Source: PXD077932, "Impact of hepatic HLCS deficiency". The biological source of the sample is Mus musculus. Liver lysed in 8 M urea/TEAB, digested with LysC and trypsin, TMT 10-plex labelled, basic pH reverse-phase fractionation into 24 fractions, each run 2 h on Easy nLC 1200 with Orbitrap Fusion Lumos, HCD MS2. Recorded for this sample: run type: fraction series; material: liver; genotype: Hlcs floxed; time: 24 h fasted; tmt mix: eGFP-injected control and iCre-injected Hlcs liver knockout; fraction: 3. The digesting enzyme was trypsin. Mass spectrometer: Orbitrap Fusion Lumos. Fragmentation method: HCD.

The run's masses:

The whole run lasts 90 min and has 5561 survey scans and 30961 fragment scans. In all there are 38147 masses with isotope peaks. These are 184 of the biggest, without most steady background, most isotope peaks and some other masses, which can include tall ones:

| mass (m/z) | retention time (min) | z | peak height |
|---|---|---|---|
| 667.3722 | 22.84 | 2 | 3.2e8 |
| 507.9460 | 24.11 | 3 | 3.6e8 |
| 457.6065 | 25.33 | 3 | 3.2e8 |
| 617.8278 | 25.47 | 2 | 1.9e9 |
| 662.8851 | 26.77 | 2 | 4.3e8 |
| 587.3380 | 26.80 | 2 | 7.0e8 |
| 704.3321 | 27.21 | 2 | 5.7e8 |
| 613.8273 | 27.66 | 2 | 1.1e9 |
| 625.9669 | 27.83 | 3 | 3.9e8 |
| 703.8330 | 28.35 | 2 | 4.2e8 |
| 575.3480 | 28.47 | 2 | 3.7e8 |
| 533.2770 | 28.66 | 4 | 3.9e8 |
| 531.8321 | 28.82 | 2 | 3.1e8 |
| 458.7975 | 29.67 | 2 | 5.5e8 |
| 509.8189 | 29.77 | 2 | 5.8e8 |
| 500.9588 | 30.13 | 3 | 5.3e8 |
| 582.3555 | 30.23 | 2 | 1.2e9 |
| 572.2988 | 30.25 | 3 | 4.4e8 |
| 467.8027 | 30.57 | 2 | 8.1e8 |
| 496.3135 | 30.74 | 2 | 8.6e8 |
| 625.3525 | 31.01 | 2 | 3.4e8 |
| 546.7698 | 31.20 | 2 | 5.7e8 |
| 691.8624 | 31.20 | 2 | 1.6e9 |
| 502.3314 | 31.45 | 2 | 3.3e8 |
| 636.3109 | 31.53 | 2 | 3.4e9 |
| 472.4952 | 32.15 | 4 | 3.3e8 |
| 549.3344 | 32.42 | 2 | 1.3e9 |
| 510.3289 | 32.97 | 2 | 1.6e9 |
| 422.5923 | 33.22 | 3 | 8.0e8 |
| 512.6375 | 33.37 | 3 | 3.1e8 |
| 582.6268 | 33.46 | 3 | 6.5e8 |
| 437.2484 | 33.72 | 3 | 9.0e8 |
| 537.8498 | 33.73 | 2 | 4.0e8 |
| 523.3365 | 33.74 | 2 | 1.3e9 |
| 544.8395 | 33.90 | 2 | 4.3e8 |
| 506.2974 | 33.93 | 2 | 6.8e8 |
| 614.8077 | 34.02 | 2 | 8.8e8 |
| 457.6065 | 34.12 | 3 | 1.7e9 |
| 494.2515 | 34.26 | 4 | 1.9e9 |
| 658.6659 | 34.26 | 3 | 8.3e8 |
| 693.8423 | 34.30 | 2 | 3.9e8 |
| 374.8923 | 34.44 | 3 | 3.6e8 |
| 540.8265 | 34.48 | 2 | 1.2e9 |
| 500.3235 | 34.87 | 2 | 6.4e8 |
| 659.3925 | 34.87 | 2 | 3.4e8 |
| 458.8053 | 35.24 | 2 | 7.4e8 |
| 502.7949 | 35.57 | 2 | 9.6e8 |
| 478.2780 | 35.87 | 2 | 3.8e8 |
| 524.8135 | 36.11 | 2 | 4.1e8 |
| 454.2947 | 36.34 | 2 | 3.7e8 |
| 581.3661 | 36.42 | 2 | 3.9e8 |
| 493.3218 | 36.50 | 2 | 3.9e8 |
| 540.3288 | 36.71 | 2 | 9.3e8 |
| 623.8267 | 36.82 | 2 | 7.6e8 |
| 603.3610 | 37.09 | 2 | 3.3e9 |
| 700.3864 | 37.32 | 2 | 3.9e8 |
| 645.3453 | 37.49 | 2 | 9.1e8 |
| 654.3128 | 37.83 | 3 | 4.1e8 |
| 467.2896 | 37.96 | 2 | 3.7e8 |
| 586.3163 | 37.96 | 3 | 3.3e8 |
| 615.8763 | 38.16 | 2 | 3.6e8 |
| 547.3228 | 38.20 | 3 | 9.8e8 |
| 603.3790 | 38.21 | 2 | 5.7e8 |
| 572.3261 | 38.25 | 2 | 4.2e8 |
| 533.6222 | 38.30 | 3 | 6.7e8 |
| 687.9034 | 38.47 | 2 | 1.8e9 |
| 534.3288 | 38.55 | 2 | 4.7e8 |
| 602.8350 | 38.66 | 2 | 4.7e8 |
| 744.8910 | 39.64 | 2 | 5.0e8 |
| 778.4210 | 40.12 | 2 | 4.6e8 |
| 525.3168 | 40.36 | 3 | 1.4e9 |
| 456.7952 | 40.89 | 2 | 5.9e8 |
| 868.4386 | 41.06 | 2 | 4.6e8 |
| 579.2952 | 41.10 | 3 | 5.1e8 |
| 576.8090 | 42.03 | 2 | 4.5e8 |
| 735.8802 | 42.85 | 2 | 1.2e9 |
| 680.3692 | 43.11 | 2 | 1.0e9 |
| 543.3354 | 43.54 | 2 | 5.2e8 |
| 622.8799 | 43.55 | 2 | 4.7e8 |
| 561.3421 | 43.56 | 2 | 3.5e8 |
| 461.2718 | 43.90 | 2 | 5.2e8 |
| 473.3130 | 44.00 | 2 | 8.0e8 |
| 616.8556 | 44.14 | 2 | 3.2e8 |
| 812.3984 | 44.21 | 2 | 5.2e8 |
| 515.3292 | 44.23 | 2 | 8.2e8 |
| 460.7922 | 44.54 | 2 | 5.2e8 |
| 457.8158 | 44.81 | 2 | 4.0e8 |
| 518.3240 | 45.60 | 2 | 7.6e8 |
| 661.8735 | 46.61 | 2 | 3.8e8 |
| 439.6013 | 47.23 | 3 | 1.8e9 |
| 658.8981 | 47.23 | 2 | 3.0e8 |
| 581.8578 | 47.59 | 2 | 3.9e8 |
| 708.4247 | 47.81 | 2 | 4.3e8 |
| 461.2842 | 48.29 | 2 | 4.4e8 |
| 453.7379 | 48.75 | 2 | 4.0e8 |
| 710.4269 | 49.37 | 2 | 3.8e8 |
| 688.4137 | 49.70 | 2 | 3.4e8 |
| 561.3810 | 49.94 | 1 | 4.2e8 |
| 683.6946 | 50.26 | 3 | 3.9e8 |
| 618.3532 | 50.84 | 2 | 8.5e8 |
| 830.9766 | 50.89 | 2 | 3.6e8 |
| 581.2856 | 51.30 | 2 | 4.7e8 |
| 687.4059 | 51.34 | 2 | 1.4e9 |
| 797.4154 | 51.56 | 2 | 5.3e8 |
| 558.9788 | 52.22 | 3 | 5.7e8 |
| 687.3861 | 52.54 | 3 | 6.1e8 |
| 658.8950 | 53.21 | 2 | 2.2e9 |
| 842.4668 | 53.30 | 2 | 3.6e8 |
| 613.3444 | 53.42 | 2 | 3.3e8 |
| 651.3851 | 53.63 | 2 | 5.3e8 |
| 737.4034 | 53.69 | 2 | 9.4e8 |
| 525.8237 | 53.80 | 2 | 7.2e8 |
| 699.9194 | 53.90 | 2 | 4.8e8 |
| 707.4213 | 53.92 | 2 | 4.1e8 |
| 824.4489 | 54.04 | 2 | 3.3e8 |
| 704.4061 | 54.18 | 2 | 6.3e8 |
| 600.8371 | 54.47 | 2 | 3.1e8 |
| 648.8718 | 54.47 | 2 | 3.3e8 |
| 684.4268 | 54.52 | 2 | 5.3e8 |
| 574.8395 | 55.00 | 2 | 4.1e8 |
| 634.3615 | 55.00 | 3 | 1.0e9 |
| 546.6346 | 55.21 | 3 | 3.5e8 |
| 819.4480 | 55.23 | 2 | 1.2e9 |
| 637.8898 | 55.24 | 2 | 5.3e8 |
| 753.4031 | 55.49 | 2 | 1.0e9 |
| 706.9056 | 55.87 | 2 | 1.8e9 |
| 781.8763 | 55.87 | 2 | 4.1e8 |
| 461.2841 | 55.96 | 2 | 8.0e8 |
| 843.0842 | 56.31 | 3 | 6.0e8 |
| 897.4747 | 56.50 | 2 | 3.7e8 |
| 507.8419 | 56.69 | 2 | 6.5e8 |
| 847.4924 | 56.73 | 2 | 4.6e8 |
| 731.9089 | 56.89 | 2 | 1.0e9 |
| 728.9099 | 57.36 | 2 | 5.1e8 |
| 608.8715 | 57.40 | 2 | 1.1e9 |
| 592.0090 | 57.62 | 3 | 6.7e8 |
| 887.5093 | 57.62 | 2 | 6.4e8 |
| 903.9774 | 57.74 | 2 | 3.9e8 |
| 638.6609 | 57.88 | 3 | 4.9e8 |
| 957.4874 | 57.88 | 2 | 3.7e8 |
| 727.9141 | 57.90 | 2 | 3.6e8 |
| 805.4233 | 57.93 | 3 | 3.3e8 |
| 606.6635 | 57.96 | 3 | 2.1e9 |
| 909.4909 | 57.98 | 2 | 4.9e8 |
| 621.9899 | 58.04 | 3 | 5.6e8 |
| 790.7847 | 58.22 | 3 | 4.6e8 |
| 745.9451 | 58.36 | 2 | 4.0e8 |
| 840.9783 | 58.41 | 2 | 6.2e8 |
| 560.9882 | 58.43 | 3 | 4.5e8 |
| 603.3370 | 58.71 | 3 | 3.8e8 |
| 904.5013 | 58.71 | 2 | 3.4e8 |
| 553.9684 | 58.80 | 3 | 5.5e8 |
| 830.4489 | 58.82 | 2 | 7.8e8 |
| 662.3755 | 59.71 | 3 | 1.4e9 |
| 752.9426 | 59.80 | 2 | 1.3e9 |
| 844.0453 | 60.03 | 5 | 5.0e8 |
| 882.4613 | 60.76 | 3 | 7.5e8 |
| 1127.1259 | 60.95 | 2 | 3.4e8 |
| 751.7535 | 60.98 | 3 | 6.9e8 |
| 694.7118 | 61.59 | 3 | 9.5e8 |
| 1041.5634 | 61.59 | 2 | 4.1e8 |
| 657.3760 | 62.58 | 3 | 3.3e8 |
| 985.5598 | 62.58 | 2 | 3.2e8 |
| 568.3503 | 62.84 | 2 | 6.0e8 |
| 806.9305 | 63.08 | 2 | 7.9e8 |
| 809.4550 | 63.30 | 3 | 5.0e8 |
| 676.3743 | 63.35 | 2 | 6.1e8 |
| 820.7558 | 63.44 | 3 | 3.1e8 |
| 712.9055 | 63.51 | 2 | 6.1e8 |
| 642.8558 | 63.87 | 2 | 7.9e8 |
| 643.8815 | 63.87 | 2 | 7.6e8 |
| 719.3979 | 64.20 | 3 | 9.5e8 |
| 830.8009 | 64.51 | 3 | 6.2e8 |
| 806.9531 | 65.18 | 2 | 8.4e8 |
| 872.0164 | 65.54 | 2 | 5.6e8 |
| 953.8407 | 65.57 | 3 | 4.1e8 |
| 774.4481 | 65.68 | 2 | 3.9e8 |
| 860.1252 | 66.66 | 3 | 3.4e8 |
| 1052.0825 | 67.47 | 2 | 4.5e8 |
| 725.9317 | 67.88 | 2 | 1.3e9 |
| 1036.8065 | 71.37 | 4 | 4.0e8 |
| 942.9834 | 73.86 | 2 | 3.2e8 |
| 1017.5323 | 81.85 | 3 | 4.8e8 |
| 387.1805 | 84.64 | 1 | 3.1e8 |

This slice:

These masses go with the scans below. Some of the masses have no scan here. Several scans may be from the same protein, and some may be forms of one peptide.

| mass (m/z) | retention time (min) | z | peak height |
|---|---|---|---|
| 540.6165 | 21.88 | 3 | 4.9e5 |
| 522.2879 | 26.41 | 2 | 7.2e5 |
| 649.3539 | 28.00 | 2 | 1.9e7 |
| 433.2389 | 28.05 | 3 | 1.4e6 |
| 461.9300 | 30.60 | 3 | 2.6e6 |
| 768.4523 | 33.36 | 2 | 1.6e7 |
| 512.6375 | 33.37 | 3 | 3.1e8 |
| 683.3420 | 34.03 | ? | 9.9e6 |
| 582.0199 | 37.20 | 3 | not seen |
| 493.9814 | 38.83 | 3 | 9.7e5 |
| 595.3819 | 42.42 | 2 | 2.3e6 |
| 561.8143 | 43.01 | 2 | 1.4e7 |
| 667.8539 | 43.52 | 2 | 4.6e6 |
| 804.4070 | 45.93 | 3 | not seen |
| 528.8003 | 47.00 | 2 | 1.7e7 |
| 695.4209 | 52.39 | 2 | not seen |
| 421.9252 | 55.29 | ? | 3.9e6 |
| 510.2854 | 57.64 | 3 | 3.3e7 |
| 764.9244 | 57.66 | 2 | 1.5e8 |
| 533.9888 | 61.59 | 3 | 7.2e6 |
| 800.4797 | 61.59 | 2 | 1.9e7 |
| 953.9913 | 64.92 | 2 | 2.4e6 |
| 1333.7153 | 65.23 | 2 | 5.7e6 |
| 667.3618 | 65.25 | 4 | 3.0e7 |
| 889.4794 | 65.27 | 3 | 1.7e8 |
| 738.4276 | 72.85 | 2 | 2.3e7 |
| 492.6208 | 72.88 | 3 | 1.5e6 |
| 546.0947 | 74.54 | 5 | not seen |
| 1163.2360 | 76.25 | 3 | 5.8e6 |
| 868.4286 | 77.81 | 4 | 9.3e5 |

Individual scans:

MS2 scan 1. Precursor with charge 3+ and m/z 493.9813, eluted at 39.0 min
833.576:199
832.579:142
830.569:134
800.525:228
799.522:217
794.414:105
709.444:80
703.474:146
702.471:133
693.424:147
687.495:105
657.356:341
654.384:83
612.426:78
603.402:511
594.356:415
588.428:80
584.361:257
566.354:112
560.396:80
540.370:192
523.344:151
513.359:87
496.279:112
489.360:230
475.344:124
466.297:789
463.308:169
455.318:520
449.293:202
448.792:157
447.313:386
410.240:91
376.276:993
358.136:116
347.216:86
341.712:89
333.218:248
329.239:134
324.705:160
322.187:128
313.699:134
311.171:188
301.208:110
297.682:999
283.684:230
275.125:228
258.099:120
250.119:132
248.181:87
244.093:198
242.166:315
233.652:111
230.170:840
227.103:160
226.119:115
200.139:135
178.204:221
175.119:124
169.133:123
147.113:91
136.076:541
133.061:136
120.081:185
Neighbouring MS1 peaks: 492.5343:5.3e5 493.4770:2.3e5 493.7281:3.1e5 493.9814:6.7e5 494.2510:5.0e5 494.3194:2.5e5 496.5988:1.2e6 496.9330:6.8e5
Possible identities:
1. K(+229.16)PEPPVNLK(+229.16): 0.98
Source protein: C-Jun-amino-terminal kinase-interacting protein 4 (Spag9, Q58A65)
Marked peaks: 230.170 -> cleaved tag | 311.171 -> int PVN | 376.276 -> y1 | 448.792 -> y6++ | 455.318 -> b2 | 489.360 -> y2 | 566.354 -> b3-H2O | 584.361 -> b3 | 603.402 -> y3 | 702.471 -> y4 | 799.522 -> y5

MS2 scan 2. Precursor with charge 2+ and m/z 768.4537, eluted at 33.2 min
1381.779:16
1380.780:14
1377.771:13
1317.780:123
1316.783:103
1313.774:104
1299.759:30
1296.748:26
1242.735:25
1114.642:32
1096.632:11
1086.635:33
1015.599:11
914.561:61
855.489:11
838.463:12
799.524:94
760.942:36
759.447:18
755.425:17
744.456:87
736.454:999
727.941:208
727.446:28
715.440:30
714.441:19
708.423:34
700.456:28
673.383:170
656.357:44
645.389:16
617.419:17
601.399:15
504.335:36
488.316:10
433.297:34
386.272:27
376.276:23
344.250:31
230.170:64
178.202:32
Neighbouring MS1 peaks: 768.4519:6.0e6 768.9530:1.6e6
Possible identities:
1. (+229.16)-RATDVM(+15.99)IAGK(+229.16): 0.90
Source protein: Adenosylhomocysteinase (Ahcy, P50247)
Marked peaks: 230.170 -> cleaved tag | 376.276 -> y1 | 386.272 -> b1 | 433.297 -> y2 | 504.335 -> y3 | 617.419 -> y4 | 645.389 -> a4 | 656.357 -> b4-NH3 | 673.383 -> b4 | 700.456 -> y5-CH4SO | 736.454 -> parent-CH4SO++ | 755.425 -> b5-NH3 | 759.447 -> parent-H2O++ | 799.524 -> y6-CH4SO | 855.489 -> b6-CH4SO | 1015.599 -> y8-CH4SO | 1086.635 -> y9-CH4SO | 1096.632 -> b9-CH4SO

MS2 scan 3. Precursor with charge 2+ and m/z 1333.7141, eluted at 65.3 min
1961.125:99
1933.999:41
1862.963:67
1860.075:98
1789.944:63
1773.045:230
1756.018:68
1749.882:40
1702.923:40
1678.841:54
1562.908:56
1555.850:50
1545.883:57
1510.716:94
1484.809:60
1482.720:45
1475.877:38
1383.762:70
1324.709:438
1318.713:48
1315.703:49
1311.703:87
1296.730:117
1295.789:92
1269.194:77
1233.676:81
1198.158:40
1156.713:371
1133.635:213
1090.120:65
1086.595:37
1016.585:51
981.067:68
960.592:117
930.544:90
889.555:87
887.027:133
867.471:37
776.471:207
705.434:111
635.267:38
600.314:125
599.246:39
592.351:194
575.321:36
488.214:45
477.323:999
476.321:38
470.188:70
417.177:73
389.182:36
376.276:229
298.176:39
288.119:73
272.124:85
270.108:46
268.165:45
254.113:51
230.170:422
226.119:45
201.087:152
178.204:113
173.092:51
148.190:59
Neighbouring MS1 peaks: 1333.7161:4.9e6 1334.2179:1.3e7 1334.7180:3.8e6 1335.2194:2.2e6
Possible identities:
1. EAAESFATSPLSYRPVAIALDTK(+229.16): 0.99
Source protein: Pyruvate kinase PKLR (Pklr, P53657)
Marked peaks: 173.092 -> a2 | 201.087 -> b2 | 230.170 -> cleaved tag | 254.113 -> b3-H2O | 268.165 -> int PVA | 270.108 -> int AES-H2O | 272.124 -> b3 | 288.119 -> int AES | 298.176 -> int SPL | 376.276 -> y1 | 470.188 -> b5-H2O | 477.323 -> y2 | 575.321 -> y3-NH3 | 592.351 -> y3 | 635.267 -> b6 | 705.434 -> y4 | 776.471 -> y5 | 887.027 -> y14++ | 889.555 -> y6 | 930.544 -> y15++ | 960.592 -> y7 | 981.067 -> y16++ | 1016.585 -> y17++ | 1090.120 -> y18++ | 1133.635 -> y19++ | 1156.713 -> y9 | 1198.158 -> y20++ | 1233.676 -> y21++ | 1269.194 -> y22++ | 1295.789 -> y10-NH3 | 1324.709 -> parent-H2O++ | 1475.877 -> y11 | 1482.720 -> a14 | 1510.716 -> b14 | 1545.883 -> y12-NH3 | 1562.908 -> y12 | 1756.018 -> y14-NH3 | 1773.045 -> y14 | 1860.075 -> y15 | 1961.125 -> y16

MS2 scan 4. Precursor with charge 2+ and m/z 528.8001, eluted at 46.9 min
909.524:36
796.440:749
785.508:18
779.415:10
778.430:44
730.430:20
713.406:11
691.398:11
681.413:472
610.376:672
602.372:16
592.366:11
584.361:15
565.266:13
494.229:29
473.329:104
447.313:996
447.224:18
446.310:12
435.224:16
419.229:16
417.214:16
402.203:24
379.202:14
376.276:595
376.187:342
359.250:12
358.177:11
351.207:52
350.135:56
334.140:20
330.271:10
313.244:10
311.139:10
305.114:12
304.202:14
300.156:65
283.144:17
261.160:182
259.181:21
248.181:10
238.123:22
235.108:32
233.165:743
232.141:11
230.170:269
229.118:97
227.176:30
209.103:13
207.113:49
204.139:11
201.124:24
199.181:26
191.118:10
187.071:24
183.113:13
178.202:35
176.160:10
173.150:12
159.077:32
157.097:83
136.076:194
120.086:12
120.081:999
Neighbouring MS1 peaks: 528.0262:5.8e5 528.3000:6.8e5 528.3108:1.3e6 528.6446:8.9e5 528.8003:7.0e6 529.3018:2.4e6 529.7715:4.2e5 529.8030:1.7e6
Possible identities:
1. FLDAYAK(+229.16): 0.99
Source protein: Lysosomal acid glucosylceramidase (Gba1, P17439)
Marked peaks: 120.081 -> immonium F | 136.076 -> immonium Y | 159.077 -> int DA-CO | 187.071 -> int DA | 201.124 -> int LD-CO | 207.113 -> int AY-CO | 229.118 -> int LD | 230.170 -> cleaved tag | 233.165 -> a2 | 235.108 -> int AY | 261.160 -> b2 | 300.156 -> int LDA | 350.135 -> int DAY | 358.177 -> b3-H2O | 359.250 -> y1-NH3 | 376.187 -> b3 | 376.276 -> y1 | 419.229 -> a4 | 447.224 -> b4 | 447.313 -> y2 | 592.366 -> y3-H2O | 610.376 -> y3 | 681.413 -> y4 | 778.430 -> y5-H2O | 779.415 -> y5-NH3 | 796.440 -> y5 | 909.524 -> y6

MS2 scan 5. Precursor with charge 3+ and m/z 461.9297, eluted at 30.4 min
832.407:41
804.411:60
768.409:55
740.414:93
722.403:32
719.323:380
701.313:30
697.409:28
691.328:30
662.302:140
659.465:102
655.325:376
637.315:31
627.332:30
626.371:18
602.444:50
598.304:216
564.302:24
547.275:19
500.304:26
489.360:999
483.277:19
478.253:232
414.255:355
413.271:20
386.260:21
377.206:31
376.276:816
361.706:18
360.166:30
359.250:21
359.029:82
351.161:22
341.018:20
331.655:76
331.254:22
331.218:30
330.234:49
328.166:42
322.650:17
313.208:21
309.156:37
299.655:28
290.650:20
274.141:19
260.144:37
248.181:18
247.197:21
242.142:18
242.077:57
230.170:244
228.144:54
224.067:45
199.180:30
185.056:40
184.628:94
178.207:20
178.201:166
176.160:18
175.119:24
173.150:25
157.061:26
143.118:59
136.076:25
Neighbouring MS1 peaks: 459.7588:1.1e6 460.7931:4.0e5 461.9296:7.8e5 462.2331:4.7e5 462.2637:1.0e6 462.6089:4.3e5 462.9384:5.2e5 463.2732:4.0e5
Possible identities:
1. (+229.16)-M(+15.99)M(+15.99)SNGILK(+229.16): 0.98
Source protein: Adenosylhomocysteinase (Ahcy, P50247)
Marked peaks: 230.170 -> cleaved tag | 330.234 -> y4++ | 359.250 -> y1-NH3 | 376.276 -> y1 | 377.206 -> b1 | 489.360 -> y2 | 547.275 -> b3-CH4SO | 602.444 -> y3 | 659.465 -> y4

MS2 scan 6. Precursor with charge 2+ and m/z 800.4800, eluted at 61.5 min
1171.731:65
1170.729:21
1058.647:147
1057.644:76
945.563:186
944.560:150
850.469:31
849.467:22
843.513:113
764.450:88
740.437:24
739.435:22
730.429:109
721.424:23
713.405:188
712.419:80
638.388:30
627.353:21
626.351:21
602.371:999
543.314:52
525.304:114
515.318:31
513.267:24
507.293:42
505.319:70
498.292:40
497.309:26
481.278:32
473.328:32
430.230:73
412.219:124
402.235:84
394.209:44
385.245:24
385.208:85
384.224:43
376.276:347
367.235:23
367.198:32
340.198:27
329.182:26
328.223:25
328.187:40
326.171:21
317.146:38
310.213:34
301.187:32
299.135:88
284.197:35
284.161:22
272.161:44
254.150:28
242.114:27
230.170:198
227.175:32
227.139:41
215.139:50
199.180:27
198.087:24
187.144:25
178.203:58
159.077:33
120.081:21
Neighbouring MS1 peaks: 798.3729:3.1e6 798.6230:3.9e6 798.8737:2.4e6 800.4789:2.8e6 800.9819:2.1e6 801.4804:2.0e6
Possible identities:
1. TGTGLLLTLQPEK(+229.16): 0.99
Source protein: Lysosomal acid glucosylceramidase (Gba1, P17439)
Marked peaks: 159.077 -> b2 | 187.144 -> int LT-CO | 199.180 -> int LL-CO | 215.139 -> int LT | 227.175 -> int LL | 230.170 -> cleaved tag | 242.114 -> b3-H2O | 254.150 -> int TGL-H2O | 272.161 -> int TGL | 284.197 -> int GLL | 299.135 -> b4-H2O | 310.213 -> int LLT-H2O | 317.146 -> b4 | 328.223 -> int LLT | 329.182 -> int GTGL | 376.276 -> y1 | 385.245 -> int TGLL | 402.235 -> a5 | 412.219 -> b5-H2O | 430.230 -> b5 | 505.319 -> y2 | 515.318 -> a6 | 525.304 -> b6-H2O | 543.314 -> b6 | 602.371 -> y3 | 638.388 -> b7-H2O | 712.419 -> y4-H2O | 713.405 -> y4-NH3 | 730.429 -> y4 | 739.435 -> b8-H2O | 843.513 -> y5 | 944.560 -> y6 | 1057.644 -> y7 | 1170.729 -> y8

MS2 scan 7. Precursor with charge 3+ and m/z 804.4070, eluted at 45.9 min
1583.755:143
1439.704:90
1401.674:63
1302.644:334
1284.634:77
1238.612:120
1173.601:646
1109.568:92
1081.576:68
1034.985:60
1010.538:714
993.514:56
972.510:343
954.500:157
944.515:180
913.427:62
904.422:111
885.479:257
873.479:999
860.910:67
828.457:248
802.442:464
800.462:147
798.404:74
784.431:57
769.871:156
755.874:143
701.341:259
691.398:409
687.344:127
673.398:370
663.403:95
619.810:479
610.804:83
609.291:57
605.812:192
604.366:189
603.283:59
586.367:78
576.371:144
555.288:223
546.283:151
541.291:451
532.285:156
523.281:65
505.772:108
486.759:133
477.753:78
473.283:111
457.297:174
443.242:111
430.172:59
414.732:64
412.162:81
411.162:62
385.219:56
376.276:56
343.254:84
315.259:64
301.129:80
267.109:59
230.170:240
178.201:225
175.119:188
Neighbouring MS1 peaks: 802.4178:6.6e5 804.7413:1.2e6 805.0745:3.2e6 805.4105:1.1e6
Possible identities:
1. (+229.16)-LNFSHGSHEYHAESIANIR: 0.99
Source protein: Pyruvate kinase PKLR (Pklr, P53657)
Marked peaks: 175.119 -> y1 | 230.170 -> cleaved tag | 267.109 -> int HE | 301.129 -> int YH | 315.259 -> a1 | 343.254 -> b1 | 385.219 -> y3-NH3 | 411.162 -> int GSHE | 412.162 -> int HEY-H2O | 414.732 -> b5++ | 430.172 -> int HEY | 443.242 -> b6++ | 457.297 -> b2 | 473.283 -> y4 | 477.753 -> b7-H2O++ | 486.759 -> b7++ | 505.772 -> y9++ | 546.283 -> b8-H2O++ | 555.288 -> b8++ | 576.371 -> a3 | 586.367 -> y5 | 603.283 -> y16+++ | 604.366 -> b3 | 610.804 -> b9-H2O++ | 619.810 -> b9++ | 663.403 -> a4 | 673.398 -> y6 | 691.398 -> b4 | 701.341 -> b10++ | 769.871 -> b11++ | 784.431 -> y7-H2O | 798.404 -> parent-H2O+++ | 800.462 -> a5 | 802.442 -> y7 | 828.457 -> b5 | 860.910 -> y15++ | 873.479 -> y8 | 885.479 -> b6 | 904.422 -> y16++ | 913.427 -> b14++ | 944.515 -> a7 | 954.500 -> b7-H2O | 972.510 -> b7 | 993.514 -> y9-NH3 | 1010.538 -> y9 | 1034.985 -> y18++ | 1081.576 -> a8 | 1109.568 -> b8 | 1173.601 -> y10 | 1238.612 -> b9 | 1284.634 -> y11-H2O | 1302.644 -> y11 | 1401.674 -> b10 | 1439.704 -> y12 | 1583.755 -> y14

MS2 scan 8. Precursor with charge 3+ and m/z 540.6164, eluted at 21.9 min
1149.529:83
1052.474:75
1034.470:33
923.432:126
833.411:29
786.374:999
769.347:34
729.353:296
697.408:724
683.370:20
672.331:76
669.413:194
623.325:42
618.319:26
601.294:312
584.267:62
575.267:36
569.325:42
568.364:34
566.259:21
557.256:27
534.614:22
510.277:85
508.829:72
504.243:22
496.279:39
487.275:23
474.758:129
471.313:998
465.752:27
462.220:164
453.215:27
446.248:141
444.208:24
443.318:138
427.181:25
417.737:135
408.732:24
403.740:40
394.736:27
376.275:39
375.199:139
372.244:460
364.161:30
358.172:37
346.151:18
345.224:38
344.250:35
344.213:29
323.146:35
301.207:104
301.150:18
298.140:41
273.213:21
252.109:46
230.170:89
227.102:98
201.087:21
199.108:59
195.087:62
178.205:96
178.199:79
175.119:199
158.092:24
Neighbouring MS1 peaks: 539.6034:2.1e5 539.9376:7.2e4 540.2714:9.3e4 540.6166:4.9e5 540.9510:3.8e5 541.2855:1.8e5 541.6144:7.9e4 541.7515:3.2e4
Possible identities:
1. (+229.16)-AAVPEHGGAPEAER: 0.99
Source protein: Krueppel-like factor 9 (Klf9, O35739)
Marked peaks: 158.092 -> y1-NH3 | 175.119 -> y1 | 195.087 -> int HG | 199.108 -> int PE-CO | 201.087 -> int EA | 227.102 -> int PE | 230.170 -> cleaved tag | 252.109 -> int HGG | 273.213 -> a1 | 298.140 -> int APE | 301.150 -> y5++ | 301.207 -> b1 | 323.146 -> int HGGA | 344.250 -> a2 | 346.151 -> int PEH-H2O | 358.172 -> y3-NH3 | 364.161 -> int PEH | 372.244 -> b2 | 375.199 -> y3 | 408.732 -> b6-H2O++ | 417.737 -> b6++ | 427.181 -> int PEAE | 443.318 -> a3 | 446.248 -> b7++ | 453.215 -> y9-H2O++ | 462.220 -> y9++ | 465.752 -> b8-H2O++ | 471.313 -> b3 | 474.758 -> b8++ | 504.243 -> y4 | 510.277 -> b9++ | 534.614 -> parent-H2O+++ | 566.259 -> y11-H2O++ | 568.364 -> b4 | 575.267 -> y11++ | 584.267 -> y5-NH3 | 601.294 -> y5 | 623.325 -> b11++ | 669.413 -> a5 | 672.331 -> y6 | 697.408 -> b5 | 729.353 -> y7 | 769.347 -> y8-NH3 | 786.374 -> y8 | 923.432 -> y9 | 1034.470 -> y10-H2O | 1052.474 -> y10 | 1149.529 -> y11

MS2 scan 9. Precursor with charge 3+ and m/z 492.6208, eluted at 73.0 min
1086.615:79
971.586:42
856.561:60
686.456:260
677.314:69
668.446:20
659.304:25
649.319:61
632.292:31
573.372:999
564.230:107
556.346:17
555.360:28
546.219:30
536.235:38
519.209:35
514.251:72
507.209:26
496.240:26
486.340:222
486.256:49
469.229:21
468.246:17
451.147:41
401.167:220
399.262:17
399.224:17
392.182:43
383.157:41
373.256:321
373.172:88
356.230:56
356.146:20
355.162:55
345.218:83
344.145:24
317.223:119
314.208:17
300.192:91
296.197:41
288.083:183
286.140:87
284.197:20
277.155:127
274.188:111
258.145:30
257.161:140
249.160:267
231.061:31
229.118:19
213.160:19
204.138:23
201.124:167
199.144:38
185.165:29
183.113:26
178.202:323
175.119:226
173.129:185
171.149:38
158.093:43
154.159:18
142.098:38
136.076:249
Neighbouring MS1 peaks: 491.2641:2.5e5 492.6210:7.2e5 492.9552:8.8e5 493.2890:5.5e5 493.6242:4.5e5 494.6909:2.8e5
Possible identities:
1. IYIDDGLISLVVR: 0.99
Source protein: Pyruvate kinase PKLR (Pklr, P53657)
Marked peaks: 136.076 -> immonium Y | 158.093 -> y1-NH3 | 171.149 -> int VV-CO | 173.129 -> int IS-CO | 175.119 -> y1 | 183.113 -> int IS-H2O | 185.165 -> int LV-CO | 199.144 -> int VV | 201.124 -> int IS | 213.160 -> int LV | 229.118 -> int ID | 231.061 -> int DD | 249.160 -> a2 | 257.161 -> y2-NH3 | 274.188 -> y2 | 277.155 -> b2 | 284.197 -> int GLI | 286.140 -> int DGL | 288.083 -> int DDG | 296.197 -> int LIS-H2O | 300.192 -> int SLV | 314.208 -> int LIS | 344.145 -> int IDD | 356.230 -> y3-NH3 | 373.256 -> y3 | 392.182 -> int YID | 399.224 -> int DGLI | 399.262 -> int SLVV | 401.167 -> int IDDG | 486.340 -> y4 | 507.209 -> int YIDD | 555.360 -> y5-H2O | 556.346 -> y5-NH3 | 573.372 -> y5 | 649.319 -> a6 | 659.304 -> b6-H2O | 668.446 -> y6-H2O | 677.314 -> b6 | 686.456 -> y6 | 856.561 -> y8 | 971.586 -> y9 | 1086.615 -> y10

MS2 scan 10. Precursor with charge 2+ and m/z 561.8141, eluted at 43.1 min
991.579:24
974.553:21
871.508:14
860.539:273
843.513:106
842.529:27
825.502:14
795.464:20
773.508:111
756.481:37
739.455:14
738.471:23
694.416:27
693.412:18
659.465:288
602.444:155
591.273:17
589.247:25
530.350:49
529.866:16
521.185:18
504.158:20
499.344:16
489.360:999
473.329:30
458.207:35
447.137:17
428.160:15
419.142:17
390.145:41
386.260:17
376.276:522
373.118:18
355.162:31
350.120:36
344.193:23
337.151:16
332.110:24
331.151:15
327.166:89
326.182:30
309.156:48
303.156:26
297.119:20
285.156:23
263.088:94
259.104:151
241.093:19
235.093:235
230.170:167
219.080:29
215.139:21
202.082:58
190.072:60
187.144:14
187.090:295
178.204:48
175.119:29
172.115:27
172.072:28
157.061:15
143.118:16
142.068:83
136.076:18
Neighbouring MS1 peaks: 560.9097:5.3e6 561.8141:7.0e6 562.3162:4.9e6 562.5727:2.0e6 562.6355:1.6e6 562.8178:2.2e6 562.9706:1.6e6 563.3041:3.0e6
Compared with scan 5, this peptide measures about 261.15 Da lighter. Recurring here: scan 5's y1, y2, y3 and y4.
Possible identities:
1. MMSNGILK(+229.16): 0.99
Source protein: Adenosylhomocysteinase (Ahcy, P50247)
Marked peaks: 172.072 -> int NG | 202.082 -> int SN | 219.080 -> int MS | 230.170 -> cleaved tag | 235.093 -> a2 | 241.093 -> int SNG-H2O | 259.104 -> int SNG | 263.088 -> b2 | 285.156 -> int NGI | 332.110 -> b3-H2O | 350.120 -> b3 | 376.276 -> y1 | 390.145 -> int MSNG | 447.137 -> b4-NH3 | 489.360 -> y2 | 504.158 -> b5-NH3 | 521.185 -> b5 | 602.444 -> y3 | 659.465 -> y4 | 756.481 -> y5-NH3 | 773.508 -> y5 | 842.529 -> y6-H2O | 843.513 -> y6-NH3 | 860.539 -> y6 | 974.553 -> y7-NH3 | 991.579 -> y7

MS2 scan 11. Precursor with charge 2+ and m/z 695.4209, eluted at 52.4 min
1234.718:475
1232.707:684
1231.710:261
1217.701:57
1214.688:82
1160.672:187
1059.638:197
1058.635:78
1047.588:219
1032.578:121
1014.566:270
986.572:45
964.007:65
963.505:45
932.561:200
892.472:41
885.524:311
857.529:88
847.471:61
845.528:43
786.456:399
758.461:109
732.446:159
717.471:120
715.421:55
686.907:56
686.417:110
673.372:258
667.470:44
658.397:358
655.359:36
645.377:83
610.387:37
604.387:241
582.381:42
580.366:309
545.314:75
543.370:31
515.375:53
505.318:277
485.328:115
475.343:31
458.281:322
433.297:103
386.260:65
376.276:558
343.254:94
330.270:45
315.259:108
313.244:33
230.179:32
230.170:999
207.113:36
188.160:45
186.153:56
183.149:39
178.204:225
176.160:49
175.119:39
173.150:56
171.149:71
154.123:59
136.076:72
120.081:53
Possible identities:
1. (+229.16)-IDSQLVEK(+229.16): 0.99
Source protein: Transcobalamin-2 (Tcn2, O88968)
Marked peaks: 230.170 -> cleaved tag | 315.259 -> a1 | 343.254 -> b1 | 376.276 -> y1 | 458.281 -> b2 | 505.318 -> y2 | 545.314 -> b3 | 604.387 -> y3 | 645.377 -> a4 | 655.359 -> b4-H2O | 673.372 -> b4 | 686.417 -> parent-H2O++ | 686.907 -> parent-NH3++ | 717.471 -> y4 | 758.461 -> a5 | 786.456 -> b5 | 845.528 -> y5 | 857.529 -> a6 | 885.524 -> b6 | 932.561 -> y6 | 986.572 -> a7 | 1014.566 -> b7 | 1047.588 -> y7

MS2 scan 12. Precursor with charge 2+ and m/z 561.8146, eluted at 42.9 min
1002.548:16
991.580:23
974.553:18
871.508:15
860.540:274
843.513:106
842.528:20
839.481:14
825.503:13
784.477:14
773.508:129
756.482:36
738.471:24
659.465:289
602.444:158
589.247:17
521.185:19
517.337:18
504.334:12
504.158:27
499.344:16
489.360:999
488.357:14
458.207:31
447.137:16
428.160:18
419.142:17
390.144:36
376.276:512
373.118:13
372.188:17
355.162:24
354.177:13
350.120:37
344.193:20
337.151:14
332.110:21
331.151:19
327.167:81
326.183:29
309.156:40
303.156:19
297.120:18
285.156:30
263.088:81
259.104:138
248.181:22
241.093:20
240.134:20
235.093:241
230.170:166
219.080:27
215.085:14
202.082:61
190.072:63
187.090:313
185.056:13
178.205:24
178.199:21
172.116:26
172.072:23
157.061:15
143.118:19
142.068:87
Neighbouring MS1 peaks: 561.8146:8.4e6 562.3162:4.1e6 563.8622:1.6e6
The same precursor as scan 10 and at about the same time. Recurring here: scan 10's b5, y1, y2, y3, y4, y5, y6 and y7.
Possible identities:
1. MMSNGILK(+229.16): 0.99
Source protein: Adenosylhomocysteinase (Ahcy, P50247)
Marked peaks: 172.072 -> int NG | 202.082 -> int SN | 219.080 -> int MS | 230.170 -> cleaved tag | 235.093 -> a2 | 241.093 -> int SNG-H2O | 259.104 -> int SNG | 263.088 -> b2 | 285.156 -> int NGI | 332.110 -> b3-H2O | 350.120 -> b3 | 372.188 -> int SNGI | 376.276 -> y1 | 390.144 -> int MSNG | 447.137 -> b4-NH3 | 489.360 -> y2 | 504.158 -> b5-NH3 | 521.185 -> b5 | 602.444 -> y3 | 659.465 -> y4 | 756.482 -> y5-NH3 | 773.508 -> y5 | 842.528 -> y6-H2O | 843.513 -> y6-NH3 | 860.540 -> y6 | 974.553 -> y7-NH3 | 991.580 -> y7

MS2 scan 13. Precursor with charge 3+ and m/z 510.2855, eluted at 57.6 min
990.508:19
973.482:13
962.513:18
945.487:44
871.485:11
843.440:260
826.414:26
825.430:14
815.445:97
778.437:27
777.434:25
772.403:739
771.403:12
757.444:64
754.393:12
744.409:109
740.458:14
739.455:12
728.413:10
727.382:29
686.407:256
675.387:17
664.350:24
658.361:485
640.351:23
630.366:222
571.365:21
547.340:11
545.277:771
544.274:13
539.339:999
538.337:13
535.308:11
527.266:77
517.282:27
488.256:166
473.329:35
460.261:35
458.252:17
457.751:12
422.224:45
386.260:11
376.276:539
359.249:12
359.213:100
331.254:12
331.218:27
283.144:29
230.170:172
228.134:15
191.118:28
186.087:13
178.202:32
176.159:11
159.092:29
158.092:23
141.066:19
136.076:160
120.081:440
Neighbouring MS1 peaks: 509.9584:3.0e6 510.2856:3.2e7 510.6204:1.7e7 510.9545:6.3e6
Possible identities:
1. (+229.16)-EEGLNAFYK(+229.16): 0.99
Source protein: Solute carrier family 25 member 3 (Slc25a3, Q8VEM8)
Marked peaks: 120.081 -> immonium F | 136.076 -> immonium Y | 158.092 -> int NA-CO | 186.087 -> int NA | 228.134 -> int LN | 230.170 -> cleaved tag | 331.218 -> a1 | 359.213 -> b1 | 359.249 -> y1-NH3 | 376.276 -> y1 | 460.261 -> a2 | 488.256 -> b2 | 517.282 -> a3 | 527.266 -> b3-H2O | 539.339 -> y2 | 545.277 -> b3 | 630.366 -> a4 | 640.351 -> b4-H2O | 658.361 -> b4 | 686.407 -> y3 | 744.409 -> a5 | 754.393 -> b5-H2O | 757.444 -> y4 | 772.403 -> b5 | 815.445 -> a6 | 825.430 -> b6-H2O | 826.414 -> b6-NH3 | 843.440 -> b6 | 871.485 -> y5 | 962.513 -> a7 | 973.482 -> b7-NH3 | 990.508 -> b7

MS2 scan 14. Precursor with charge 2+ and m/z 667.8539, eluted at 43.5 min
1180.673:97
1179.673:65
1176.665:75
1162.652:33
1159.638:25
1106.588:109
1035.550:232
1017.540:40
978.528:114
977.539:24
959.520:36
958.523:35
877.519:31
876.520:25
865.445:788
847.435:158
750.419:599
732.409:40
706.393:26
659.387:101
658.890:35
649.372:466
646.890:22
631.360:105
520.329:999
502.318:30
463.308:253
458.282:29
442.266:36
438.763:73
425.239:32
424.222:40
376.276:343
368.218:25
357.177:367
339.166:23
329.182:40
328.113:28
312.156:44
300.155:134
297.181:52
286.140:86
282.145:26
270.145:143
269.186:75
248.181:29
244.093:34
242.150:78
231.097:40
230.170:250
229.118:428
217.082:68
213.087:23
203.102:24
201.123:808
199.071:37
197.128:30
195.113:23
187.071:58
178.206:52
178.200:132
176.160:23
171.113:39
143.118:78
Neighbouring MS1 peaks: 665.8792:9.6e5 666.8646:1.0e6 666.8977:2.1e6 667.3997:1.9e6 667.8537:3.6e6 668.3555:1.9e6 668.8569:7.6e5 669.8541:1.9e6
Possible identities:
1. DIAGLDTEGSK(+229.16): 0.99
Source protein: C-Jun-amino-terminal kinase-interacting protein 4 (Spag9, Q58A65)
Marked peaks: 143.118 -> int GL-CO | 171.113 -> int GL | 187.071 -> int EG | 199.071 -> int DT-H2O | 201.123 -> a2 | 203.102 -> int TE-CO | 213.087 -> int TE-H2O | 217.082 -> int DT | 229.118 -> b2 | 230.170 -> cleaved tag | 231.097 -> int TE | 242.150 -> int IAG | 282.145 -> b3-H2O | 286.140 -> int GLD | 300.155 -> b3 | 329.182 -> a4 | 339.166 -> b4-H2O | 357.177 -> b4 | 376.276 -> y1 | 424.222 -> y6-H2O++ | 463.308 -> y2 | 502.318 -> y3-H2O | 520.329 -> y3 | 631.360 -> y4-H2O | 649.372 -> y4 | 732.409 -> y5-H2O | 750.419 -> y5 | 847.435 -> y6-H2O | 865.445 -> y6 | 978.528 -> y7 | 1017.540 -> y8-H2O | 1035.550 -> y8 | 1106.588 -> y9

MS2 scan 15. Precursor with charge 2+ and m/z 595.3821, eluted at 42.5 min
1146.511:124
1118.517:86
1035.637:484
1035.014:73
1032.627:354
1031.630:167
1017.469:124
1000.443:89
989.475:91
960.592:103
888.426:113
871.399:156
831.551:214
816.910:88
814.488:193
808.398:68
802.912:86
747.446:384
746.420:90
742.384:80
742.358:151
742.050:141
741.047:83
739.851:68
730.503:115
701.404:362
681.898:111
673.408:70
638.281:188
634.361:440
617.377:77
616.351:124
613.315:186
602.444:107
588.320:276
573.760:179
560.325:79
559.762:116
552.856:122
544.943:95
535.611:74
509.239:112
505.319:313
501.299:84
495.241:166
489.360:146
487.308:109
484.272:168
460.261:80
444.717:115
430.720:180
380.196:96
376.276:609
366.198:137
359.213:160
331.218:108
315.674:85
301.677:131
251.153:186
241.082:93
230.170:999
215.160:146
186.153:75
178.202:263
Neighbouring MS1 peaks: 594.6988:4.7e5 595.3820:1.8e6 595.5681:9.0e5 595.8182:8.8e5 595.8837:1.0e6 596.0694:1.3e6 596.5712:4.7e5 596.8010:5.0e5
Possible identities:
1. (+229.16)-ETGALIK(+229.16): 0.98
Source protein: ABC-type glutathione-S-conjugate transporter (Abcc3, Q59DK8)
Marked peaks: 230.170 -> cleaved tag | 331.218 -> a1 | 359.213 -> b1 | 376.276 -> y1 | 460.261 -> b2 | 489.360 -> y2 | 560.325 -> a4 | 588.320 -> b4 | 602.444 -> y3 | 673.408 -> a5 | 701.404 -> b5 | 730.503 -> y5 | 814.488 -> b6 | 831.551 -> y6
Further peaks fit a co-eluting peptide: (+229.16)-RDEEEEEEK(+229.16)LEEK(+229.16) (4+), giving 501.299 -> b2 | 505.319 -> y2 | 634.361 -> y3 | 747.446 -> y4 | 888.426 -> b5 | 1017.469 -> b6 | 1146.511 -> b7

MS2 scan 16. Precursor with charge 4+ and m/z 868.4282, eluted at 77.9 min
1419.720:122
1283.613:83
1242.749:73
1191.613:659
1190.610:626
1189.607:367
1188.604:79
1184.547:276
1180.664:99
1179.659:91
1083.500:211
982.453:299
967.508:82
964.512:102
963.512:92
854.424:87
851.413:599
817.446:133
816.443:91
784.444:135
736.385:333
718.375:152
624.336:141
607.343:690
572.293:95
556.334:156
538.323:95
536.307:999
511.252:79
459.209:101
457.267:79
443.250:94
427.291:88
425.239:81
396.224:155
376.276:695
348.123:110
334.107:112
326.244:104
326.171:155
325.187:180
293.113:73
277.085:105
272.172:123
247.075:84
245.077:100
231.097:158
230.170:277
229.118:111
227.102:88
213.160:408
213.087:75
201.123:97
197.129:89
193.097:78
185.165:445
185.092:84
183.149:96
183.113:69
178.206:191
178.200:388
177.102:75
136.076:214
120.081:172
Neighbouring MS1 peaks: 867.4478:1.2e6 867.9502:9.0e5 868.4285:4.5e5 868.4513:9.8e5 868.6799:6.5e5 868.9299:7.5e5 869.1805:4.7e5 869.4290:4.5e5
Possible identities:
1. VIITEIDPINALQAAM(+15.99)EGYEVTTMDEAC(+57.02)K(+229.16): 0.98
Source protein: Adenosylhomocysteinase (Ahcy, P50247)
Marked peaks: 136.076 -> immonium Y | 183.113 -> int VT-H2O | 185.092 -> int DP-CO | 185.165 -> a2 | 201.123 -> int VT | 213.087 -> int DP | 213.160 -> b2 | 229.118 -> int ID | 230.170 -> cleaved tag | 231.097 -> int TE | 245.077 -> int DE | 247.075 -> int MD | 277.085 -> int M(+15.99)E | 293.113 -> int YE | 325.187 -> int PIN | 326.171 -> int IDP | 326.244 -> b3 | 334.107 -> int M(+15.99)EG | 348.123 -> int AM(+15.99)E | 376.276 -> y1 | 396.224 -> int PINA | 427.291 -> b4 | 457.267 -> int IITE | 459.209 -> int TEID | 536.307 -> y2 | 538.323 -> b5-H2O | 556.334 -> b5 | 607.343 -> y3 | 718.375 -> y4-H2O | 736.385 -> y4 | 784.444 -> b7 | 851.413 -> y5 | 982.453 -> y6 | 1083.500 -> y7 | 1179.659 -> b11 | 1180.664 -> b11 13C | 1184.547 -> y8 | 1283.613 -> y9

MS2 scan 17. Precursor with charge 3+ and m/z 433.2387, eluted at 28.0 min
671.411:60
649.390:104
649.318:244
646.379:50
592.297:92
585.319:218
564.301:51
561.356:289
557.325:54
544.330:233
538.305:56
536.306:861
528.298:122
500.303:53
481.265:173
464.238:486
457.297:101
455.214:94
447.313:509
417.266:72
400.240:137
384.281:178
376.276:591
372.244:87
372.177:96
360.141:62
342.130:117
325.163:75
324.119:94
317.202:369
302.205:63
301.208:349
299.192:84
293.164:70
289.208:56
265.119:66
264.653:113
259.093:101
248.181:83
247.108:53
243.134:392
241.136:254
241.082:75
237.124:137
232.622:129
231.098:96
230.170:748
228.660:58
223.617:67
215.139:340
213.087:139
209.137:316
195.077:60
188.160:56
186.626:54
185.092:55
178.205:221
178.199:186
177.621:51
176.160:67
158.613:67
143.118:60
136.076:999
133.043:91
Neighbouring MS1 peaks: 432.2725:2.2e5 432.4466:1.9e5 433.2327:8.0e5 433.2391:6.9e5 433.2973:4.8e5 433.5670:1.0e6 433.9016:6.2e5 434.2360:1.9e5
Possible identities:
1. (+229.16)-SM(+15.99)QGLC(+57.02)K(+229.16): 0.99
Source protein: Solute carrier family 25 member 3 (Slc25a3, Q8VEM8)
Marked peaks: 133.043 -> immonium C(cam) | 230.170 -> cleaved tag | 289.208 -> a1 | 317.202 -> b1 | 376.276 -> y1 | 400.240 -> b2-CH4SO | 464.238 -> b2 | 528.298 -> b3-CH4SO | 536.306 -> y2 | 564.301 -> a3 | 585.319 -> b4-CH4SO | 592.297 -> b3 | 649.318 -> b4 | 649.390 -> y3

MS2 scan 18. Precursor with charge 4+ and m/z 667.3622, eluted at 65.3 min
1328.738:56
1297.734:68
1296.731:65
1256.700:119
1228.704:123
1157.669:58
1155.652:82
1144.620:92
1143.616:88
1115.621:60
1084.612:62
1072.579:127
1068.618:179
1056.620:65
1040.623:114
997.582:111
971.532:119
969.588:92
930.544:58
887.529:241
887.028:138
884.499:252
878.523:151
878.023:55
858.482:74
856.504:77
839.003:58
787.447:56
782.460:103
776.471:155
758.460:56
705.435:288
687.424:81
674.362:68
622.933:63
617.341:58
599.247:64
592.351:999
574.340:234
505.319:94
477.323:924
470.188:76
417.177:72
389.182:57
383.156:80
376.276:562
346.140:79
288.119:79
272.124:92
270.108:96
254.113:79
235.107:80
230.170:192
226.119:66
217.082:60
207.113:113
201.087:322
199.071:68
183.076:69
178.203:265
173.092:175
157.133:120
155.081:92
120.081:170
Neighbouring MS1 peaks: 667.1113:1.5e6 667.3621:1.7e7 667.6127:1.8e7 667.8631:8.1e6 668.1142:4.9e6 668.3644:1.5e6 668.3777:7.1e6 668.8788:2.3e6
Same neutral mass as scan 3, in a different charge state and at about the same time. Shared peaks include scan 3's b3, y1, y2, y3, y4, y5, y14++ and y15++.
Possible identities:
1. EAAESFATSPLSYRPVAIALDTK(+229.16): 0.90
Source protein: Pyruvate kinase PKLR (Pklr, P53657)
Marked peaks: 120.081 -> immonium F | 173.092 -> a2 | 183.076 -> b2-H2O | 199.071 -> int ES-H2O | 201.087 -> b2 | 207.113 -> int SF-CO | 217.082 -> int ES | 230.170 -> cleaved tag | 235.107 -> int SF | 254.113 -> b3-H2O | 270.108 -> int AES-H2O | 272.124 -> b3 | 288.119 -> int AES | 376.276 -> y1 | 383.156 -> b4-H2O | 470.188 -> b5-H2O | 477.323 -> y2 | 574.340 -> y3-H2O | 592.351 -> y3 | 617.341 -> y21++++ | 687.424 -> y4-H2O | 705.435 -> y4 | 758.460 -> y5-H2O | 776.471 -> y5 | 878.023 -> y14-H2O++ | 887.028 -> y14++ | 887.529 -> y14++ 13C | 930.544 -> y15++

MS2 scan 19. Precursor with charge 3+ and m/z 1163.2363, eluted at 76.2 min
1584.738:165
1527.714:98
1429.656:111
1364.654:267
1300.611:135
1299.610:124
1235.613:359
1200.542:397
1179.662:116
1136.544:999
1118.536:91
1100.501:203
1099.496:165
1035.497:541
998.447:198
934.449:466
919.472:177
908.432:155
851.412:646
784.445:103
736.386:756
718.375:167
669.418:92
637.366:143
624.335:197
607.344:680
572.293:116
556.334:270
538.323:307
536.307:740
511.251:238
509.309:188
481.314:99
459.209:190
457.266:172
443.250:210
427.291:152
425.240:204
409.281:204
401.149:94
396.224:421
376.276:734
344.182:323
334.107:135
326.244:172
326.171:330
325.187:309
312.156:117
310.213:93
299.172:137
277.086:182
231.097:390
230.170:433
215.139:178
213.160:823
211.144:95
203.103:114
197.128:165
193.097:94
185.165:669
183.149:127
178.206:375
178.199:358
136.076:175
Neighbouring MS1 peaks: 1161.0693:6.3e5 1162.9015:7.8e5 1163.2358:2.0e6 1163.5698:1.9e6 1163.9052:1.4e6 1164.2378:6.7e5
Compared with scan 16, the neutral mass is about 17.00 Da heavier. Shared peaks include scan 16's y1, y2, y3, y4 and y5.
Possible identities:
1. (+229.16)-ITEIDPINALQAAMEGYEVTTM(+15.99)DEAC(+57.02)K(+229.16): 0.90
Source protein: Adenosylhomocysteinase (Ahcy, P50247)
Marked peaks: 136.076 -> immonium Y | 230.170 -> cleaved tag | 299.172 -> int INA | 325.187 -> int PIN | 326.171 -> int IDP | 344.182 -> int TEI | 376.276 -> y1 | 396.224 -> int PINA | 459.209 -> int TEID | 509.309 -> int PINAL | 536.307 -> y2 | 607.344 -> y3 | 637.366 -> int PINALQ | 718.375 -> y4-H2O | 736.386 -> y4 | 851.412 -> y5 | 934.449 -> y6-CH4SO | 998.447 -> y6 | 1035.497 -> y7-CH4SO | 1099.496 -> y7 | 1100.501 -> y7 13C | 1136.544 -> y8-CH4SO | 1200.542 -> y8 | 1235.613 -> y9-CH4SO | 1299.610 -> y9 | 1300.611 -> y9 13C | 1364.654 -> y10-CH4SO | 1527.714 -> y11-CH4SO | 1584.738 -> y12-CH4SO

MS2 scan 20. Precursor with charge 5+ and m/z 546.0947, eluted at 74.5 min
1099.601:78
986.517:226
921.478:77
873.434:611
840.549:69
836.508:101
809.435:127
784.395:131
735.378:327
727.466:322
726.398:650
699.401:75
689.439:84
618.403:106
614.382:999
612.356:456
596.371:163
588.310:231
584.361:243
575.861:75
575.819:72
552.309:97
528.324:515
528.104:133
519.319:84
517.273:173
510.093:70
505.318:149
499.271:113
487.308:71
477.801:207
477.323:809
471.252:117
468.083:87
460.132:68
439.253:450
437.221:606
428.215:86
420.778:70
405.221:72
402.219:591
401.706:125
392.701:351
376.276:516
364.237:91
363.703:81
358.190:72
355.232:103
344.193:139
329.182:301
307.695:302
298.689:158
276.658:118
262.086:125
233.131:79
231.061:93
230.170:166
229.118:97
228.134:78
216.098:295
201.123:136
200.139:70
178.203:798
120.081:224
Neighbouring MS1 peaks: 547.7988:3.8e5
Possible identities:
1. (+229.16)-DGPLNM(+15.99)ILDDGGDLTNLIHTK(+229.16): 0.99
Source protein: Adenosylhomocysteinase (Ahcy, P50247)
Marked peaks: 200.139 -> int LN-CO | 201.123 -> int LD-CO | 216.098 -> int TN | 228.134 -> int LN | 229.118 -> int LD | 230.170 -> cleaved tag | 231.061 -> int DD | 262.086 -> int NM(+15.99) | 298.689 -> y3-H2O++ | 307.695 -> y3++ | 329.182 -> int LTN | 355.232 -> y4-H2O++ | 364.237 -> y4++ | 376.276 -> y1 | 402.219 -> b2 | 420.778 -> y5++ | 477.323 -> y2 | 477.801 -> y6++ | 499.271 -> b3 | 519.319 -> y7-H2O++ | 528.324 -> y7++ | 575.861 -> y8-H2O++ | 584.361 -> a4 | 596.371 -> y3-H2O | 612.356 -> b4 | 614.382 -> y3 | 699.401 -> y11++ | 726.398 -> b5 | 727.466 -> y4 | 809.435 -> b6-CH4SO | 840.549 -> y5 | 873.434 -> b6 | 986.517 -> b7 | 1099.601 -> b8

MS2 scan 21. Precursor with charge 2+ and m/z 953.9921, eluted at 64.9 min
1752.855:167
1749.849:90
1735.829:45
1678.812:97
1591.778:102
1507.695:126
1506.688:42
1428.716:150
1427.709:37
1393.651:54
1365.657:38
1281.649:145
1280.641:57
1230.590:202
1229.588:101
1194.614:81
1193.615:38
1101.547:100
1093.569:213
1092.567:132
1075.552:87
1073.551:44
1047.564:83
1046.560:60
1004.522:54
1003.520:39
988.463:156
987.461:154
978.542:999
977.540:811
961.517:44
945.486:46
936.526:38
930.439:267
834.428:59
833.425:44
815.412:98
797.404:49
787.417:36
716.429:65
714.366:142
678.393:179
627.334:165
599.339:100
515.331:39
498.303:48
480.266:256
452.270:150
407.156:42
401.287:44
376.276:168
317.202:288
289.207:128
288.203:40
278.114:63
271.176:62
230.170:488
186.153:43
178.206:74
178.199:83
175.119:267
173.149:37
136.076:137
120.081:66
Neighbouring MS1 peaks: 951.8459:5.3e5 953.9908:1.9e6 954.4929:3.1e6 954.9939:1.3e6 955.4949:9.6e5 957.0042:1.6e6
Possible identities:
1. (+229.16)-SYFSTN(+0.98)GIEYNIIR: 0.99
Source protein: Lysosomal acid glucosylceramidase (Gba1, P17439)
Marked peaks: 120.081 -> immonium F | 136.076 -> immonium Y | 175.119 -> y1 | 230.170 -> cleaved tag | 271.176 -> y2-NH3 | 278.114 -> int YN | 288.203 -> y2 | 289.207 -> a1 | 317.202 -> b1 | 401.287 -> y3 | 407.156 -> int EYN | 452.270 -> a2 | 480.266 -> b2 | 498.303 -> y4-NH3 | 515.331 -> y4 | 599.339 -> a3 | 627.334 -> b3 | 678.393 -> y5 | 714.366 -> b4 | 787.417 -> a5 | 797.404 -> b5-H2O | 815.412 -> b5 | 930.439 -> b6 | 977.540 -> y8 | 978.542 -> y8 13C | 987.461 -> b7 | 988.463 -> b7 13C | 1092.567 -> y9 | 1193.615 -> y10 | 1229.588 -> b9 | 1280.641 -> y11 | 1427.709 -> y12 | 1506.688 -> b11

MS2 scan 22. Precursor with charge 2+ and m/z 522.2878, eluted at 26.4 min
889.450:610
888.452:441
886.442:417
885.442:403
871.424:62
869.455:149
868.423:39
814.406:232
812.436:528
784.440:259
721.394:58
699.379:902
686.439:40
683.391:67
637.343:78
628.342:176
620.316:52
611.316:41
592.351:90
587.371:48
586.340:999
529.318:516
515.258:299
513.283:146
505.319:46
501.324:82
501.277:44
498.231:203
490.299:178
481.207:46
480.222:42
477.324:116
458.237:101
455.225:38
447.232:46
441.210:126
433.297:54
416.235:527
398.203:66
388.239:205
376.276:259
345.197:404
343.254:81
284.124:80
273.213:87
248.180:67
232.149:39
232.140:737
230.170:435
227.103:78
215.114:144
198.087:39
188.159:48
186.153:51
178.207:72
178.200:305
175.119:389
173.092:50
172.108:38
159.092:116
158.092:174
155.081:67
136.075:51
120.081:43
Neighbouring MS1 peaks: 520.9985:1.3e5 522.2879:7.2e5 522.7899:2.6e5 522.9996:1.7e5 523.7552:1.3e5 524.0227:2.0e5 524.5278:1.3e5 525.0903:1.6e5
Possible identities:
1. (+229.16)-DALGPEGR: 0.99
Source protein: Pyruvate kinase PKLR (Pklr, P53657)
Marked peaks: 155.081 -> int GP | 158.092 -> y1-NH3 | 175.119 -> y1 | 215.114 -> y2-NH3 | 227.103 -> int PE | 230.170 -> cleaved tag | 232.140 -> y2 | 284.124 -> int GPE | 345.197 -> b1 | 388.239 -> a2 | 416.235 -> b2 | 441.210 -> y4-NH3 | 458.237 -> y4 | 498.231 -> y5-NH3 | 501.324 -> a3 | 513.283 -> parent-H2O++ | 515.258 -> y5 | 529.318 -> b3 | 586.340 -> b4 | 611.316 -> y6-NH3 | 628.342 -> y6 | 683.391 -> b5 | 699.379 -> y7 | 784.440 -> a6 | 812.436 -> b6 | 869.455 -> b7

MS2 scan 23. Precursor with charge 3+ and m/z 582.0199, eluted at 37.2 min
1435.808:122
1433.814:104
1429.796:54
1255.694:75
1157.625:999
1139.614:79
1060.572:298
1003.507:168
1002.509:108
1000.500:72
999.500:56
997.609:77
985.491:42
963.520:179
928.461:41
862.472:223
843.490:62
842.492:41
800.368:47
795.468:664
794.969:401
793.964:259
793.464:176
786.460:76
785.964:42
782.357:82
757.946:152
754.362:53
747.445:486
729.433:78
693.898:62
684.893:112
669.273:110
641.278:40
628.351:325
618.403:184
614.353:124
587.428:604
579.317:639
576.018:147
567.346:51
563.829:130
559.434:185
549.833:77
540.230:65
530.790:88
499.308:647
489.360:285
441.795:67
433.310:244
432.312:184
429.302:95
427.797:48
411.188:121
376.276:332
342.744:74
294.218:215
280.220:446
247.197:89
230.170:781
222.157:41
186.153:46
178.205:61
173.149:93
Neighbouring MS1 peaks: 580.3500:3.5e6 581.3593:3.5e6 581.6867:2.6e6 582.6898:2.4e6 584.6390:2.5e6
Possible identities:
1. (+229.16)-K(+229.16)PPTDEELK(+229.16): 0.99
Source protein: Protein DEK (Dek, Q7TNV0)
Marked peaks: 230.170 -> cleaved tag | 294.218 -> b1++ | 342.744 -> b2++ | 376.276 -> y1 | 411.188 -> int PPTD | 441.795 -> b4++ | 489.360 -> y2 | 499.308 -> b5++ | 530.790 -> y7++ | 540.230 -> int PPTDE | 559.434 -> a1 | 563.829 -> b6++ | 576.018 -> parent-H2O+++ | 579.317 -> y8++ | 587.428 -> b1 | 618.403 -> y3 | 628.351 -> b7++ | 669.273 -> int PPTDEE | 684.893 -> b8++ | 729.433 -> y4-H2O | 747.445 -> y4 | 862.472 -> y5 | 963.520 -> y6 | 997.609 -> b5 | 1060.572 -> y7 | 1139.614 -> y8-H2O | 1157.625 -> y8 | 1255.694 -> b7

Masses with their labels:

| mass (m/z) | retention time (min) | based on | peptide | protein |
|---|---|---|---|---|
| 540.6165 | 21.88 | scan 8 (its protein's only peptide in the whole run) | (+229.16)-AAVPEHGGAPEAER | Klf9 (rests on one peptide) |
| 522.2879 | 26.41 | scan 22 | (+229.16)-DALGPEGR | Pklr |
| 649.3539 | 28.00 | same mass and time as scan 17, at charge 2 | (+229.16)-SM(+15.99)QGLC(+57.02)K(+229.16) | Slc25a3 |
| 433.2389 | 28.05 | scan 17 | (+229.16)-SM(+15.99)QGLC(+57.02)K(+229.16) | Slc25a3 |
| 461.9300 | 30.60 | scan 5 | (+229.16)-M(+15.99)M(+15.99)SNGILK(+229.16) | Ahcy |
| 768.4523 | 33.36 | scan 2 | (+229.16)-RATDVM(+15.99)IAGK(+229.16) | Ahcy |
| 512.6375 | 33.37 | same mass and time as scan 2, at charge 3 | (+229.16)-RATDVM(+15.99)IAGK(+229.16) | Ahcy |
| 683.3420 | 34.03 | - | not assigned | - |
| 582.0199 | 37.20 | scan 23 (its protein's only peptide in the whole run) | (+229.16)-K(+229.16)PPTDEELK(+229.16) | Dek (rests on one peptide) |
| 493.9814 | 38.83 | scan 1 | K(+229.16)PEPPVNLK(+229.16) | Spag9 |
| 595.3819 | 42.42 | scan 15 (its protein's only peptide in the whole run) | (+229.16)-ETGALIK(+229.16) | Abcc3 (rests on one peptide) |
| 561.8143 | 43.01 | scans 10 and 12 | MMSNGILK(+229.16) | Ahcy |
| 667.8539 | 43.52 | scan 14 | DIAGLDTEGSK(+229.16) | Spag9 |
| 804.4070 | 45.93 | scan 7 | (+229.16)-LNFSHGSHEYHAESIANIR | Pklr |
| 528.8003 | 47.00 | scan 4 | FLDAYAK(+229.16) | Gba1 |
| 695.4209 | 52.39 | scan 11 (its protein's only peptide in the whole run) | (+229.16)-IDSQLVEK(+229.16) | Tcn2 (rests on one peptide) |
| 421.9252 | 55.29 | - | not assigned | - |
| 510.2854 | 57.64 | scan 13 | (+229.16)-EEGLNAFYK(+229.16) | Slc25a3 |
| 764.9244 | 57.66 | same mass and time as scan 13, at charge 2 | (+229.16)-EEGLNAFYK(+229.16) | Slc25a3 |
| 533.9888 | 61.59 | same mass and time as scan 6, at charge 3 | TGTGLLLTLQPEK(+229.16) | Gba1 |
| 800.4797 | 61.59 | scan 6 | TGTGLLLTLQPEK(+229.16) | Gba1 |
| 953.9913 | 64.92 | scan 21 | (+229.16)-SYFSTN(+0.98)GIEYNIIR | Gba1 |
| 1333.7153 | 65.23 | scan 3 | EAAESFATSPLSYRPVAIALDTK(+229.16) | Pklr |
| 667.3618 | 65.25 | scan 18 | EAAESFATSPLSYRPVAIALDTK(+229.16) | Pklr |
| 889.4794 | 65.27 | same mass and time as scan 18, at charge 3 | EAAESFATSPLSYRPVAIALDTK(+229.16) | Pklr |
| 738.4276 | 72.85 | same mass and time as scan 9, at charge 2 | IYIDDGLISLVVR | Pklr |
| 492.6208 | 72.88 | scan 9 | IYIDDGLISLVVR | Pklr |
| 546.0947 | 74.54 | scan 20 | (+229.16)-DGPLNM(+15.99)ILDDGGDLTNLIHTK(+229.16) | Ahcy |
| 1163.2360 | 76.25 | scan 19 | (+229.16)-ITEIDPINALQAAMEGYEVTTM(+15.99)DEAC(+57.02)K(+229.16) | Ahcy |
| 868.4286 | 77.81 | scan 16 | VIITEIDPINALQAAM(+15.99)EGYEVTTMDEAC(+57.02)K(+229.16) | Ahcy |

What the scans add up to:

- Scans 1 and 14: 2 peptides of C-Jun-amino-terminal kinase-interacting protein 4 (Spag9, Q58A65). These scans cover residues 569-577 and 715-725 of its 1321 residues.
- Scans 2, 5, 10, 12, 16, 19 and 20: 5 peptides of Adenosylhomocysteinase (Ahcy, P50247). These scans cover residues 122-142, 167-174, 205-214 and 239-267 of its 432 residues.
- Scans 3, 7, 9, 18 and 22: 4 peptides of Pyruvate kinase PKLR (Pklr, P53657). These scans cover residues 117-158, 217-229 and 299-306 of its 574 residues.
- Scans 4, 6 and 21: 3 peptides of Lysosomal acid glucosylceramidase (Gba1, P17439). These scans cover residues 80-92, 126-139 and 235-241 of its 515 residues.
- Scans 13 and 17: 2 peptides of Solute carrier family 25 member 3 (Slc25a3, Q8VEM8). These scans cover residues 126-132 and 205-213 of its 357 residues.